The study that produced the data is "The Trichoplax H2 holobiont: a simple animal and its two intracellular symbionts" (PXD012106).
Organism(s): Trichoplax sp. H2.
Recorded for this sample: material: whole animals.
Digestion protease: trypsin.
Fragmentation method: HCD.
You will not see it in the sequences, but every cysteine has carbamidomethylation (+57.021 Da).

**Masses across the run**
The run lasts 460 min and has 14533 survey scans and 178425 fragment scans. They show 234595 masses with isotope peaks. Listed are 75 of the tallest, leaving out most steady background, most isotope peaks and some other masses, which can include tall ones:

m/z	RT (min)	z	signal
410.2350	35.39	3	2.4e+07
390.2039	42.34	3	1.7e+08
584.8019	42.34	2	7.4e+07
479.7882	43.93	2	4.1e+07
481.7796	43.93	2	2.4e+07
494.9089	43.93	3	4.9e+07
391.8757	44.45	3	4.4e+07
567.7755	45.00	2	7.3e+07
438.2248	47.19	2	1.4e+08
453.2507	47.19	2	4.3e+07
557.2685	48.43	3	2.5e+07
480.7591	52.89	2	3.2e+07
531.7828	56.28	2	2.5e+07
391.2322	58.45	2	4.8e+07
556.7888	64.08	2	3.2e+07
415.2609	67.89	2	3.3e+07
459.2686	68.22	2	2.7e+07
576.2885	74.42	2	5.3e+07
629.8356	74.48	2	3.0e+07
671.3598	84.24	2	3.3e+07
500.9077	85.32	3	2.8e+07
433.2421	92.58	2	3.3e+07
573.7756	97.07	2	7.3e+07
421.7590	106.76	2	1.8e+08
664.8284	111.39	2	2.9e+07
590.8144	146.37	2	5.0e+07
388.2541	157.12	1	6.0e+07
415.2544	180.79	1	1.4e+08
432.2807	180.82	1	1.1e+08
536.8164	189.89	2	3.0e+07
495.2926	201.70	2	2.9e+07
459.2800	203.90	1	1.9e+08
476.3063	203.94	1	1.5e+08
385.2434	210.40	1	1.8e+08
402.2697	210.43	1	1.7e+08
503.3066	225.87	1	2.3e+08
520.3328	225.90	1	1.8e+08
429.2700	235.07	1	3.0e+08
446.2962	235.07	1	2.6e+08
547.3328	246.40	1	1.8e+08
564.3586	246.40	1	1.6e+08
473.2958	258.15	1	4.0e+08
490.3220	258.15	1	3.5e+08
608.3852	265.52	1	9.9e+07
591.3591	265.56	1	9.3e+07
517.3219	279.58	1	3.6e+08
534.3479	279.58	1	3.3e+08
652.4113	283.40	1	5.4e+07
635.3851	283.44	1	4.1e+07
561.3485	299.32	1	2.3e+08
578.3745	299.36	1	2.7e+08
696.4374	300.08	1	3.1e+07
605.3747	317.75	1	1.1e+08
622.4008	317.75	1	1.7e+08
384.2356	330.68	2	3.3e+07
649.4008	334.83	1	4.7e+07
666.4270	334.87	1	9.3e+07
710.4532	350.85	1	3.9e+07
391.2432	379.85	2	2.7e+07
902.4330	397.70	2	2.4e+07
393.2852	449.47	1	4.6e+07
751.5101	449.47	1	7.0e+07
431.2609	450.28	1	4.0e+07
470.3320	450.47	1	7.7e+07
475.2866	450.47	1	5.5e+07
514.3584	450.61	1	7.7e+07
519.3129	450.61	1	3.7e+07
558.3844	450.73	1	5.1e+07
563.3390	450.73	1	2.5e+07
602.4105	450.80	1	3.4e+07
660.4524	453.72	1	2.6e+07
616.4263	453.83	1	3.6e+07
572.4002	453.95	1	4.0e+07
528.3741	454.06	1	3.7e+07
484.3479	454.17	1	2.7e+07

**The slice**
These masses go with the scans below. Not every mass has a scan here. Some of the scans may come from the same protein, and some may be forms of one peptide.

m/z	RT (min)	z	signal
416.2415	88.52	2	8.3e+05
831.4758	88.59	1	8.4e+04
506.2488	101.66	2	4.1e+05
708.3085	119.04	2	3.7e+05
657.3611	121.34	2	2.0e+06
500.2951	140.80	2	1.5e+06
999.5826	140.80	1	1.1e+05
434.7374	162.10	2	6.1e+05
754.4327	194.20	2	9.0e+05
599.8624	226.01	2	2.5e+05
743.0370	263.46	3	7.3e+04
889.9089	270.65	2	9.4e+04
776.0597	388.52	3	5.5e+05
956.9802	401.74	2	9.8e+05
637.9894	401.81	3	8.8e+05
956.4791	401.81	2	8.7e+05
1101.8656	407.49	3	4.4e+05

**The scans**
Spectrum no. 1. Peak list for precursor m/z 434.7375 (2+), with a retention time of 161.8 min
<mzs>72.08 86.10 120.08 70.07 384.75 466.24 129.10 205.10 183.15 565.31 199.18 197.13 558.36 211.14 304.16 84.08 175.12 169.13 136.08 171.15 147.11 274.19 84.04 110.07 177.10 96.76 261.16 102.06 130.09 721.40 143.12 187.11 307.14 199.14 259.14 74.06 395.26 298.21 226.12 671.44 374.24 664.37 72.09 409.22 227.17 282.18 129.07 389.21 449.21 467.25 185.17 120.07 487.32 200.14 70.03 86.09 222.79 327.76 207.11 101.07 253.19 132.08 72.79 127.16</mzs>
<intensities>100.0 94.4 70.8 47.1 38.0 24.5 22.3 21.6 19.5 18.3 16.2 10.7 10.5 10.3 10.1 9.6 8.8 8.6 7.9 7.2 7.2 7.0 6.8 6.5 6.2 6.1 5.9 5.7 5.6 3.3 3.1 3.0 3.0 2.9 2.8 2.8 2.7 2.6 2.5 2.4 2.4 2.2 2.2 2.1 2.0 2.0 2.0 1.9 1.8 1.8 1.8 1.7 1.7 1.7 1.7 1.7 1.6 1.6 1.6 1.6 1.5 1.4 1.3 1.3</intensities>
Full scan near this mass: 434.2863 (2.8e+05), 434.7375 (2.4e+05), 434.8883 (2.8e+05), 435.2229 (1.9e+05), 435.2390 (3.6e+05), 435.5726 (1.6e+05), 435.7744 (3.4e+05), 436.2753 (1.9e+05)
Labelled peaks: 175.12 [y1], 409.22 [y3], 466.24 [y4], 565.31 [y5], 664.37 [y6], 721.40 [y7], 205.10 [b2], 304.16 [b3], 449.21 [y4-NH3], 177.10 [a2], 72.08 [imm V], 120.08 [imm F]
Peptide: FGVVGFSR
P(correct): 0.99
Looks chimeric with: VPLAILNK, charge 2, m/z 434.29; its peaks: 147.11 [y1], 197.13 [b2], 261.16 [y2], 374.24 [y3], 487.32 [y4], 558.36 [y5], 671.44 [y6]

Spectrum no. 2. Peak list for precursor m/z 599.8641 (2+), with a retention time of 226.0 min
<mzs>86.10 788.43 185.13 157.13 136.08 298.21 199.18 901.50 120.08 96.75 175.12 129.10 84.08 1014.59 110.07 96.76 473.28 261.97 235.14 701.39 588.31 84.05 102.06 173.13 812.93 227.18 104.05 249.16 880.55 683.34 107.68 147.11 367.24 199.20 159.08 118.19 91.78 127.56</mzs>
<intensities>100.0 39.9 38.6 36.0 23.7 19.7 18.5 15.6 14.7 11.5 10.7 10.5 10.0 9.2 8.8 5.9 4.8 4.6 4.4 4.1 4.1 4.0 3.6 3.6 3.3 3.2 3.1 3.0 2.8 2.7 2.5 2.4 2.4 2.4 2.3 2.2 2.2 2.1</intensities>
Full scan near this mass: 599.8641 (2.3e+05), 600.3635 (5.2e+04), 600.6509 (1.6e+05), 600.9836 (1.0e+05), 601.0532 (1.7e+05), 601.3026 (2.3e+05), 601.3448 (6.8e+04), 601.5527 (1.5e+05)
Labelled peaks: 175.12 [y1], 473.28 [y4], 588.31 [y5], 701.39 [y6], 788.43 [y7], 901.50 [y8], 1014.59 [y9], 185.13 [b2], 298.21 [b3], 157.13 [a2], 199.18 [internal II-CO], 227.18 [internal II], 84.05 [imm Q-NH3], 86.10 [imm L/I]
Peptide: AIIISIDQVAR
P(correct): 0.99

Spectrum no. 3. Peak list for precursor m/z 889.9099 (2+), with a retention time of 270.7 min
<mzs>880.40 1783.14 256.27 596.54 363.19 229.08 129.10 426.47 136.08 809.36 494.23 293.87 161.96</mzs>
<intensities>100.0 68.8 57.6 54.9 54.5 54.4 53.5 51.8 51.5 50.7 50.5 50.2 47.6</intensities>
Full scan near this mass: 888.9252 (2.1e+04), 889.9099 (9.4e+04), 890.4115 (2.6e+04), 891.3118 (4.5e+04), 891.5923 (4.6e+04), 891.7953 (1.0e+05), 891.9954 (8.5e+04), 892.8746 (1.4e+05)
Labelled peaks: 363.19 [y3], 494.23 [y4], 809.36 [y7], 880.40 [y8], 229.08 [b2], 129.10 [y1-H2O]
Peptide: (+42.01)-ADVDTNQIATDVMSEK
P(correct): 0.90

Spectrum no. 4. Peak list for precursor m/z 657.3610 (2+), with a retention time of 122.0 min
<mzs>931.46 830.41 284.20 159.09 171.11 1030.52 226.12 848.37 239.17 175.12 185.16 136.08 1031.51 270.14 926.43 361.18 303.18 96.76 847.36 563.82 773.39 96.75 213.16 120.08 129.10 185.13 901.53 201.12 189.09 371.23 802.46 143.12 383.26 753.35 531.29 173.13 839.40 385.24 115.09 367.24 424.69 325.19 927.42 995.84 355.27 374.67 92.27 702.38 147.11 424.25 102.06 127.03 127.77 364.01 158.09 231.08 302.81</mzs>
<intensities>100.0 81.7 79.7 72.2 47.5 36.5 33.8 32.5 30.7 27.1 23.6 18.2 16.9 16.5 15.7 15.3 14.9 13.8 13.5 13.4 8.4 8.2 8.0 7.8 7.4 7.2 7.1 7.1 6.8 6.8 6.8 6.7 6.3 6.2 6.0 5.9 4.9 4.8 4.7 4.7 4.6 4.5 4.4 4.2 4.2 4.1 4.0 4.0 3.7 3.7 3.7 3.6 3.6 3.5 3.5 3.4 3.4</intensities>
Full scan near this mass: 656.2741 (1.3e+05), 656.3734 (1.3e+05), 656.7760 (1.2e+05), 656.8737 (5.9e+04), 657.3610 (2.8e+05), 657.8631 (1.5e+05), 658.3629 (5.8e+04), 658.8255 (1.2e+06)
Labelled peaks: 175.12 [y1], 361.18 [y3], 531.29 [y5], 773.39 [y8], 830.41 [y9], 931.46 [y10], 1030.52 [y11], 171.11 [b2], 284.20 [b3], 383.26 [b4], 158.09 [y1-NH3], 143.12 [a2], 355.27 [a4], 173.13 [internal VT-CO], 185.13 [internal AI], 185.16 [internal IV-CO], 201.12 [internal VT], 213.16 [internal IV], 371.23 [internal IVTG], 385.24 [internal AIVT], 102.06 [imm E]
Peptide: VAIVTGGGQGIGER
P(correct): 0.99

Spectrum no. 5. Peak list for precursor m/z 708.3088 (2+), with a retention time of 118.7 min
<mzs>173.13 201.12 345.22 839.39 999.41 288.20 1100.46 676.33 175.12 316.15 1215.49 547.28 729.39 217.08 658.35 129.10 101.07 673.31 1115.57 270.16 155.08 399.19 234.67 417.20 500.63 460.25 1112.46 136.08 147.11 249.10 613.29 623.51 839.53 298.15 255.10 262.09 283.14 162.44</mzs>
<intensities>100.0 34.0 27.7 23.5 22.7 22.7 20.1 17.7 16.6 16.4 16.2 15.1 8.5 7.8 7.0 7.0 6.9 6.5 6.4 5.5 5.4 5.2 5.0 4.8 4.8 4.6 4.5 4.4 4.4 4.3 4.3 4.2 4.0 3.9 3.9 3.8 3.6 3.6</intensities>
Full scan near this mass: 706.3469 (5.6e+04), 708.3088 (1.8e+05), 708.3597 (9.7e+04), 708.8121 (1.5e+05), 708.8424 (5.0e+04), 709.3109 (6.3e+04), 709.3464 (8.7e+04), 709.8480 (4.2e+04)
Labelled peaks: 175.12 [y1], 288.20 [y2], 345.22 [y3], 460.25 [y4], 547.28 [y5], 676.33 [y6], 839.39 [y7], 999.41 [y8], 1100.46 [y9], 1215.49 [y10], 201.12 [b2], 316.15 [b3], 417.20 [b4], 399.19 [b4-H2O], 173.13 [a2], 217.08 [internal DT], 262.09 [internal TC], 136.08 [imm Y]
Peptide: SLDTCYESDGIR
P(correct): 0.99

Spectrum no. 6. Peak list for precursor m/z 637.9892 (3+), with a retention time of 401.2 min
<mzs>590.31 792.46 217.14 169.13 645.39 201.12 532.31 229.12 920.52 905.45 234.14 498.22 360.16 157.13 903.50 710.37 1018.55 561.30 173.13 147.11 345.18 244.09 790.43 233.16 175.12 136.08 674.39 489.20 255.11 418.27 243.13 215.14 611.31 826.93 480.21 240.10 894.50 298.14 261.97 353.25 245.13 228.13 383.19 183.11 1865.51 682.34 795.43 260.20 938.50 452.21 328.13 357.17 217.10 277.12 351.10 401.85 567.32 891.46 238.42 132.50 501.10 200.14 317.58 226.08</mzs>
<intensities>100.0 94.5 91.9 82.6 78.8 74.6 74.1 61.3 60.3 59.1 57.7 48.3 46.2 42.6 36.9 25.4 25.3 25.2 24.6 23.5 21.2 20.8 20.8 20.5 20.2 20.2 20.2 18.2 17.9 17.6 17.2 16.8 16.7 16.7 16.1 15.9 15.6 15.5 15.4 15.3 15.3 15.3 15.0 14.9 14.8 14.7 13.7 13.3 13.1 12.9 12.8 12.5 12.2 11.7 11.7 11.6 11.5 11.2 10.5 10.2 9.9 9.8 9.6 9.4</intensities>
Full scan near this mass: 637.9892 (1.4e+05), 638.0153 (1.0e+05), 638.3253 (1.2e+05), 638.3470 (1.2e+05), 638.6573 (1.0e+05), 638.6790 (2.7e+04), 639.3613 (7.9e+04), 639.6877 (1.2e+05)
Labelled peaks: 147.11 [y1], 260.20 [y2], 418.27 [y4], 532.31 [y5], 645.39 [y6], 792.46 [y7], 920.52 [y8], 245.13 [b2], 360.16 [b3], 201.12 [y4-NH3^2], 903.50 [y8-NH3], 217.14 [a2], 200.14 [internal LN-CO], 215.14 [internal TI], 226.08 [internal EN-H2O], 228.13 [internal LN], 229.12 [internal DI], 243.13 [internal IE], 244.09 [internal EN], 277.12 [internal FE], 357.17 [internal IEN], 489.20 [internal MDIE]
Peptide: IMDIENFEQFLNGTIK
P(correct): 0.99

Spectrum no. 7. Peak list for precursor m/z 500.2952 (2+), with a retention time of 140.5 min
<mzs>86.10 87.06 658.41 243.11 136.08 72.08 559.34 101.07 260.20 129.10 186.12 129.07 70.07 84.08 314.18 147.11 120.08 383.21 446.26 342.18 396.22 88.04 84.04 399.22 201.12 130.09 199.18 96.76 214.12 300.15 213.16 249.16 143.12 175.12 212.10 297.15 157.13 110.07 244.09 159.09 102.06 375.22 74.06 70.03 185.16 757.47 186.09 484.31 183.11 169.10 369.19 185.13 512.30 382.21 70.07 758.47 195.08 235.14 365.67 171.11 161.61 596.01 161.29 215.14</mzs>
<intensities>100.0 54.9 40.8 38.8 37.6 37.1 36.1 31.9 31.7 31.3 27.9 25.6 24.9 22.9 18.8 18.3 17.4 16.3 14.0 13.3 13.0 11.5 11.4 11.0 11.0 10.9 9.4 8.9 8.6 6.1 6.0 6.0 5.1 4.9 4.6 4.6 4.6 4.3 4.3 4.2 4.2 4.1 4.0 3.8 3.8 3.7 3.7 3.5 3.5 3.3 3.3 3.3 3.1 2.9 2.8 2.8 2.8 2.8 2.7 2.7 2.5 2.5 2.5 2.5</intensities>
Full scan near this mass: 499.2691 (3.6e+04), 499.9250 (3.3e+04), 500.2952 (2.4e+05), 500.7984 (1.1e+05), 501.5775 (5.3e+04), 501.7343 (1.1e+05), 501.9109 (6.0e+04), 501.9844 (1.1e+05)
Labelled peaks: 147.11 [y1], 260.20 [y2], 375.22 [y3], 446.26 [y4], 559.34 [y5], 658.41 [y6], 757.47 [y7], 129.07 [b2], 243.11 [b3], 342.18 [b4], 129.10 [y1-H2O], 130.09 [y1-NH3], 101.07 [a2], 314.18 [a4], 157.13 [internal IA-CO], 185.13 [internal IA], 185.16 [internal VI-CO], 186.09 [internal AN], 186.12 [internal NV-CO], 213.16 [internal VI], 214.12 [internal NV], 300.15 [internal IAD], 399.22 [internal VIAD], 72.08 [imm V], 84.08 [imm K-NH3], 86.10 [imm L/I], 87.06 [imm N], 88.04 [imm D]
Peptide: GANVVIADIK
P(correct): 0.99

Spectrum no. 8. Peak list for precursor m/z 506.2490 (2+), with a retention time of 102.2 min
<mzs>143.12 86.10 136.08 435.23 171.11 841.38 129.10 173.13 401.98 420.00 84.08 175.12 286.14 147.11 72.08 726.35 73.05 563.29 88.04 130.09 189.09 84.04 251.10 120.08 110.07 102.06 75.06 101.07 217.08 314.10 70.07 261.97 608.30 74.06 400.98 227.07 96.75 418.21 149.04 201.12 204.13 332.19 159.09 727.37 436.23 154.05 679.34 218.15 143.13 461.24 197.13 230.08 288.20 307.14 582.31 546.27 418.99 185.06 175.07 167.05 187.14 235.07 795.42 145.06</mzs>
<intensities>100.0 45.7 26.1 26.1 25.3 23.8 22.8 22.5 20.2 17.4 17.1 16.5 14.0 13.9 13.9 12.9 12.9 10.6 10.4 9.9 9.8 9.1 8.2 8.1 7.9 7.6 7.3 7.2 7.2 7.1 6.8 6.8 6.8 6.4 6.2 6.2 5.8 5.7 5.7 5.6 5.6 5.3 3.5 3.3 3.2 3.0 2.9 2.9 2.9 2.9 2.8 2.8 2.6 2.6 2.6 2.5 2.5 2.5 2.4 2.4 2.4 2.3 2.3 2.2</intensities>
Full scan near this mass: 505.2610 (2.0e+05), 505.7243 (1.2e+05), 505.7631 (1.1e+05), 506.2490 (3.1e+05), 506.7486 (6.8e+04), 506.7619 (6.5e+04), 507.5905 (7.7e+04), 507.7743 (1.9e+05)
Labelled peaks: 175.12 [y1], 435.23 [y3], 563.29 [y4], 726.35 [y5], 841.38 [y6], 171.11 [b2], 286.14 [b3], 418.21 [y3-NH3], 546.27 [y4-NH3], 143.12 [a2], 70.07 [imm P], 84.04 [imm Q-NH3], 86.10 [imm L/I], 88.04 [imm D], 101.07 [imm Q], 136.08 [imm Y]
Peptide: GIDYQPYR
P(correct): 0.99

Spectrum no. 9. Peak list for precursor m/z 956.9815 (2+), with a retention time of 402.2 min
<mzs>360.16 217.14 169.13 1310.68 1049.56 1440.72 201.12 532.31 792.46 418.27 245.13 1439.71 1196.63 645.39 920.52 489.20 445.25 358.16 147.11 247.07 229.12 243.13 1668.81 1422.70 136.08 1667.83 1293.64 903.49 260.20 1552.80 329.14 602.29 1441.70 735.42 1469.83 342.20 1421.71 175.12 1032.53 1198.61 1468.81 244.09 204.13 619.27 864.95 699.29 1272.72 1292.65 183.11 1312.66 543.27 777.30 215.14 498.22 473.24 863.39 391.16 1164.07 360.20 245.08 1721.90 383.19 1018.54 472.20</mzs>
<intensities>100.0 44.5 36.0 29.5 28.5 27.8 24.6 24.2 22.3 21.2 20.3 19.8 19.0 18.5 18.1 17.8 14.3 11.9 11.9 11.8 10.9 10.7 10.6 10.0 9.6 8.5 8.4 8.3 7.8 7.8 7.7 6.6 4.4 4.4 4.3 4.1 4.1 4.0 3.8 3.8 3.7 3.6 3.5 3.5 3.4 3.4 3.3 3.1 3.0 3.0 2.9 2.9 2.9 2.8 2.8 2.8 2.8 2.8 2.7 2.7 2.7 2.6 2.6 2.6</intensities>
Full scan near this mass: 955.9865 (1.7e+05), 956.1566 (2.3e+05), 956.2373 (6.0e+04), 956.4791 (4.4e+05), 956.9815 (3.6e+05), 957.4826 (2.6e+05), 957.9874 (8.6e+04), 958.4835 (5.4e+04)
Labelled peaks: 147.11 [y1], 260.20 [y2], 418.27 [y4], 532.31 [y5], 645.39 [y6], 792.46 [y7], 920.52 [y8], 1049.56 [y9], 1196.63 [y10], 1310.68 [y11], 1439.71 [y12], 1552.80 [y13], 1667.83 [y14], 245.13 [b2], 360.16 [b3], 473.24 [b4], 602.29 [b5], 863.39 [b7], 903.49 [y8-NH3], 1032.53 [y9-NH3], 1292.65 [y11-H2O], 1293.64 [y11-NH3], 1421.71 [y12-H2O], 1422.70 [y12-NH3], 699.29 [b6-NH3], 217.14 [a2], 445.25 [a4], 201.12 [internal DI-CO], 215.14 [internal TI], 229.12 [internal DI], 243.13 [internal IE], 244.09 [internal EN], 247.07 [internal MD], 358.16 [internal DIE], 391.16 [internal ENF], 472.20 [internal DIEN], 489.20 [internal MDIE], 1440.72 [y12+i]
Peptide: IMDIENFEQFLNGTIK with an M+1 precursor
P(correct): 0.99

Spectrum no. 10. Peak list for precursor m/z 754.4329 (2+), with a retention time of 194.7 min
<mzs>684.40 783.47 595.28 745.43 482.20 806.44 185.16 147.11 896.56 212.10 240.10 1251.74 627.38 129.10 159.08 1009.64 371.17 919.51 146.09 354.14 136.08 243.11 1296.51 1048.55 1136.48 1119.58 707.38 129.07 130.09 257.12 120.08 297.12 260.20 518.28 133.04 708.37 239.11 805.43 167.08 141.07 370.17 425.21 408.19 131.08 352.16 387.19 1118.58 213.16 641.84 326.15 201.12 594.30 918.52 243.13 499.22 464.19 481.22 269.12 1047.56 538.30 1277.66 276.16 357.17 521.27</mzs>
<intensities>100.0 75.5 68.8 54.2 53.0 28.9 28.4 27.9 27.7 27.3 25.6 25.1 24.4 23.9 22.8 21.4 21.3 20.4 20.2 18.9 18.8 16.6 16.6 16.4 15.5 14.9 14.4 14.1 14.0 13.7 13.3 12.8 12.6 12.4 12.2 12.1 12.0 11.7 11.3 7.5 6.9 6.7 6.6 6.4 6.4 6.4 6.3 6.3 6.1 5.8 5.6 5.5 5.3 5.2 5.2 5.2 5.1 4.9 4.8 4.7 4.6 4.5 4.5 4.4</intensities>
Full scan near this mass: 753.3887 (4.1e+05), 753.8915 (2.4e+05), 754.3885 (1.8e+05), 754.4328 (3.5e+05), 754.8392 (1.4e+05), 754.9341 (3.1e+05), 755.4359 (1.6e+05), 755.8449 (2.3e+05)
Labelled peaks: 147.11 [y1], 260.20 [y2], 627.38 [y6], 684.40 [y7], 783.47 [y8], 896.56 [y9], 1009.64 [y10], 1251.74 [y13], 257.12 [b2], 371.17 [b4], 499.22 [b5], 129.10 [y1-H2O], 130.09 [y1-NH3], 239.11 [b2-H2O], 240.10 [b2-NH3], 297.12 [b3-NH3], 354.14 [b4-NH3], 481.22 [b5-H2O], 482.20 [b5-NH3], 594.30 [b6-H2O], 595.28 [b6-NH3], 707.38 [b7-H2O], 708.37 [b7-NH3], 745.43 [precursor-H2O^2], 185.16 [internal IV-CO], 212.10 [internal GPG], 213.16 [internal IV], 243.11 [internal QGG], 269.12 [internal PGN], 326.15 [internal GPGN]
Peptide: QQGGQLIVGPGNVLK
P(correct): 0.99

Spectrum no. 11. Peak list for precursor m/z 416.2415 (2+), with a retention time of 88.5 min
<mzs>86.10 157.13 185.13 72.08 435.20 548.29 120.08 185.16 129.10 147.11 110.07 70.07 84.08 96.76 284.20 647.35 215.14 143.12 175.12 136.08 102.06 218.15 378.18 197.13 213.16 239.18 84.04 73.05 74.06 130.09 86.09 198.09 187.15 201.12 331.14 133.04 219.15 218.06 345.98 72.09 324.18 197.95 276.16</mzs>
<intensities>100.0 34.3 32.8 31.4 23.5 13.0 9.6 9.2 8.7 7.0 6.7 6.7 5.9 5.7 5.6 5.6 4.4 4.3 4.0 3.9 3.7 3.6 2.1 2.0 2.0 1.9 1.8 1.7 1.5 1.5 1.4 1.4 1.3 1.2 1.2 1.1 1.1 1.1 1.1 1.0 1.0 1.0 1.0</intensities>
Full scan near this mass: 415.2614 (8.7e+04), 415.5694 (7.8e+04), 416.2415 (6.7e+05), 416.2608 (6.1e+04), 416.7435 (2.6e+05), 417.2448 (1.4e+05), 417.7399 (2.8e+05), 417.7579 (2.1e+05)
Labelled peaks: 147.11 [y1], 218.15 [y2], 378.18 [y3], 435.20 [y4], 548.29 [y5], 647.35 [y6], 185.13 [b2], 284.20 [b3], 129.10 [y1-H2O], 130.09 [y1-NH3], 201.12 [y2-NH3], 157.13 [a2], 185.16 [internal VI-CO], 213.16 [internal VI], 218.06 [internal GC], 331.14 [internal IGC], 72.08 [imm V], 84.08 [imm K-NH3], 86.10 [imm L/I], 133.04 [imm C(cam)]
Peptide: LAVIGCAK
P(correct): 0.99

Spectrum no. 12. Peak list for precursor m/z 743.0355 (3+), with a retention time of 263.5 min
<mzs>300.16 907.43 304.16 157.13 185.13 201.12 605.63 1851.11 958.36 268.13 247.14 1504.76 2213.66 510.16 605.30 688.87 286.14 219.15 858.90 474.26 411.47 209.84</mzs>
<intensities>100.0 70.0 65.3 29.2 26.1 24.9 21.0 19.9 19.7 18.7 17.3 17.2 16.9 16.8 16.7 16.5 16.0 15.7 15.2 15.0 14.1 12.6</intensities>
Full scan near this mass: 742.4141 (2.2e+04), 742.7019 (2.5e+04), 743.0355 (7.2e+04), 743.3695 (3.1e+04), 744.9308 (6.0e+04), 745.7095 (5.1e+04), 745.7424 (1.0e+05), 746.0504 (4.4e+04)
Labelled peaks: no ion series assigned
Peptide: not identified

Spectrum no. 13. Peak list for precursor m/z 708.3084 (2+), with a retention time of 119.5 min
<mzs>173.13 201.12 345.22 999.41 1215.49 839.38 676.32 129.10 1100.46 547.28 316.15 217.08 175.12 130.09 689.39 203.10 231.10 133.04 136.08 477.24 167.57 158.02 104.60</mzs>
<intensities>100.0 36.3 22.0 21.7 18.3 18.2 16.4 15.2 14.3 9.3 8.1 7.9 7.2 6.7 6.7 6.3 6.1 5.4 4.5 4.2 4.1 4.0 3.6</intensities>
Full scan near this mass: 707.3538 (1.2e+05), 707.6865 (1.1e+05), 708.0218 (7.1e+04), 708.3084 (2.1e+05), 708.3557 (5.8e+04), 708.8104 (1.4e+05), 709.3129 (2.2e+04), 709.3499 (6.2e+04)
Same precursor as scan 5. The peaks in common include that scan's y1, y3, y5, y6, y7, y8, y9 and y10.
Labelled peaks: 175.12 [y1], 345.22 [y3], 547.28 [y5], 676.32 [y6], 839.38 [y7], 999.41 [y8], 1100.46 [y9], 1215.49 [y10], 201.12 [b2], 316.15 [b3], 173.13 [a2], 217.08 [internal DT], 133.04 [imm C(cam)], 136.08 [imm Y]
Peptide: SLDTCYESDGIR
P(correct): 0.99

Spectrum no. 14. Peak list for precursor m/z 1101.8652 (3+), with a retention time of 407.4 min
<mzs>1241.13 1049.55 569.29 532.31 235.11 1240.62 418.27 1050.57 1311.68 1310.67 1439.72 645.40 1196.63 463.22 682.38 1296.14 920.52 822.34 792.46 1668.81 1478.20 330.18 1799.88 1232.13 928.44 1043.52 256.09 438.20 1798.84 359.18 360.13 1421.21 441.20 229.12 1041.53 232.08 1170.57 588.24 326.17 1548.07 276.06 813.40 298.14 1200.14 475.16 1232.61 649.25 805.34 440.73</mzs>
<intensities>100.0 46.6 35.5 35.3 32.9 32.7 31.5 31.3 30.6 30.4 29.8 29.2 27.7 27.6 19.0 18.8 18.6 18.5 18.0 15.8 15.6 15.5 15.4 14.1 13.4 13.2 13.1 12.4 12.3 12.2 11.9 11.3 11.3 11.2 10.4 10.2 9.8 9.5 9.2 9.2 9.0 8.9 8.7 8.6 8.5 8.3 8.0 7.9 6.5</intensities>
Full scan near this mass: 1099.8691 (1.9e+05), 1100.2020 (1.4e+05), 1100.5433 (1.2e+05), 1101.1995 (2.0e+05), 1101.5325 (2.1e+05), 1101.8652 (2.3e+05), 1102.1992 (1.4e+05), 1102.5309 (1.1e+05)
Labelled peaks: 418.27 [y4], 532.31 [y5], 645.40 [y6], 792.46 [y7], 920.52 [y8], 1049.55 [y9], 1196.63 [y10], 1310.67 [y11], 1439.72 [y12], 1798.84 [y15], 1240.62 [y21^2], 235.11 [b2], 463.22 [b4], 822.34 [b7], 1296.14 [y22-NH3^2], 330.18 [b3-H2O], 229.12 [internal LD], 232.08 [internal CA], 276.06 [internal DC], 326.17 [internal PVE], 360.13 [internal CAQ], 441.20 [internal PVED], 475.16 [internal DCAQ], 569.29 [internal PVEDK], 682.38 [internal PVEDKI], 1241.13 [y21^2+i], 1311.68 [y11+i]
Peptide: FSLDCAQPVEDKIMDIENFEQFLNGTIK with an M+2 precursor
P(correct): 0.90

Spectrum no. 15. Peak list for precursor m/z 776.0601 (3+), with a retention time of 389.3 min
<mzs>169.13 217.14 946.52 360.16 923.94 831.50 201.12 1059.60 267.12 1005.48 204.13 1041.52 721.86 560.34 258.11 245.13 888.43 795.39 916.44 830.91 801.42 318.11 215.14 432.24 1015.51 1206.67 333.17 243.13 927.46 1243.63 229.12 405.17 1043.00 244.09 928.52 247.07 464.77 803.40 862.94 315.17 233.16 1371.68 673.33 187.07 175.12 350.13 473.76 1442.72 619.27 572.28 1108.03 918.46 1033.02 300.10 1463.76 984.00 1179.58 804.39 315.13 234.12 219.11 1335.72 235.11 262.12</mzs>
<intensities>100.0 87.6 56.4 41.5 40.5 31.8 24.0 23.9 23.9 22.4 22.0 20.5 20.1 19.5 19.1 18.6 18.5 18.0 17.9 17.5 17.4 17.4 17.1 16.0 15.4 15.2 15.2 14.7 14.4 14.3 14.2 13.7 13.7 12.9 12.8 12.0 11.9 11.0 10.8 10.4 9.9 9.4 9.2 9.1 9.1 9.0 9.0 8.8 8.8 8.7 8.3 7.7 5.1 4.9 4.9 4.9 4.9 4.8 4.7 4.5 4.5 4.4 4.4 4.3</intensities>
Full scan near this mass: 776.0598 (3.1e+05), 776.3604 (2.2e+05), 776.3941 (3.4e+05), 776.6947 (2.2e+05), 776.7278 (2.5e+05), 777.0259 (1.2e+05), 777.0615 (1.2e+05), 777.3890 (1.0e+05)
Compared with scan 6, the neutral mass is about 414.21 Da heavier. Recurring here: that scan's b2 and b3. Moved by the same mass: scan 6's y5 to 946.52 (y9 here), y6 to 1059.60 (y10 here), y7 to 1206.67 (y11 here).
Labelled peaks: 204.13 [y2], 333.17 [y3], 432.24 [y4], 560.34 [y5], 831.50 [y8], 946.52 [y9], 473.76 [y9^2], 1059.60 [y10], 1206.67 [y11], 1463.76 [y13], 862.94 [y15^2], 927.46 [y16^2], 984.00 [y17^2], 1041.52 [y18^2], 245.13 [b2], 360.16 [b3], 315.17 [y3-H2O], 928.52 [y9-H2O], 918.46 [y16-H2O^2], 1033.02 [y18-NH3^2], 217.14 [a2], 187.07 [internal EG], 201.12 [internal DI-CO], 215.14 [internal TI], 229.12 [internal DI], 234.12 [internal NF-CO], 243.13 [internal IE], 244.09 [internal EN], 247.07 [internal MD], 258.11 [internal EQ], 262.12 [internal NF], 405.17 [internal FEQ]
Peptide: IMDIENFEQFLN(+0.98)GTIKVEGK
P(correct): 0.99

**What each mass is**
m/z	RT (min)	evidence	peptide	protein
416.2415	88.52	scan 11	LAVIGCAK	Uncharacterized protein (B3S2H3)
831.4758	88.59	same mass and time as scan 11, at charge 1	LAVIGCAK	Uncharacterized protein (B3S2H3)
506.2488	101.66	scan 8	GIDYQPYR	15-hydroxyprostaglandin dehydrogenase [NAD(+)] (B3RVX9)
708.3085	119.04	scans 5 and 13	SLDTCYESDGIR	15-hydroxyprostaglandin dehydrogenase [NAD(+)] (B3RVX9)
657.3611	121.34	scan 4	VAIVTGGGQGIGER	15-hydroxyprostaglandin dehydrogenase [NAD(+)] (B3RVX9)
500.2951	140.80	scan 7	GANVVIADIK	15-hydroxyprostaglandin dehydrogenase [NAD(+)] (B3RVX9)
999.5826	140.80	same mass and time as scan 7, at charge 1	GANVVIADIK	15-hydroxyprostaglandin dehydrogenase [NAD(+)] (B3RVX9)
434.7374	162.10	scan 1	FGVVGFSR	15-hydroxyprostaglandin dehydrogenase [NAD(+)] (B3RVX9)
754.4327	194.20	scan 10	QQGGQLIVGPGNVLK	Uncharacterized protein (B3S2H3)
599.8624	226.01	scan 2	AIIISIDQVAR	15-hydroxyprostaglandin dehydrogenase [NAD(+)] (B3RVX9)
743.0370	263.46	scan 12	not assigned	-
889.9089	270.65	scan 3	(+42.01)-ADVDTNQIATDVMSEK	Uncharacterized protein (B3S2H3)
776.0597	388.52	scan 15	IMDIENFEQFLN(+0.98)GTIKVEGK	Large ribosomal subunit protein eL22 (B3RI65)
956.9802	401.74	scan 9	IMDIENFEQFLNGTIK with an M+1 precursor	Large ribosomal subunit protein eL22 (B3RI65)
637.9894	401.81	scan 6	IMDIENFEQFLNGTIK	Large ribosomal subunit protein eL22 (B3RI65)
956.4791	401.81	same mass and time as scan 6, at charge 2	IMDIENFEQFLNGTIK	Large ribosomal subunit protein eL22 (B3RI65)
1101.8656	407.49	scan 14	FSLDCAQPVEDKIMDIENFEQFLNGTIK with an M+2 precursor	Large ribosomal subunit protein eL22 (B3RI65)

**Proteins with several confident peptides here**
- Scans 1, 2, 4, 5, 7, 8 and 13: 6 peptides of 15-hydroxyprostaglandin dehydrogenase [NAD(+)] (TRIADDRAFT_55815, B3RVX9, Trichoplax adhaerens). These scans cover residues 32-45, 54-63, 165-184, 219-229 and 252-259 of its 263 residues.
- Scans 3, 10 and 11: 3 peptides of Uncharacterized protein (TRIADDRAFT_58025, B3S2H3, Trichoplax adhaerens). These scans cover residues 2-17, 80-87 and 159-173 of its 204 residues.
- Scans 6, 9, 14 and 15: 3 peptides of Large ribosomal subunit protein eL22 (TRIADDRAFT_18459, B3RI65, Trichoplax adhaerens). These scans cover residues 9-40 of its 112 residues.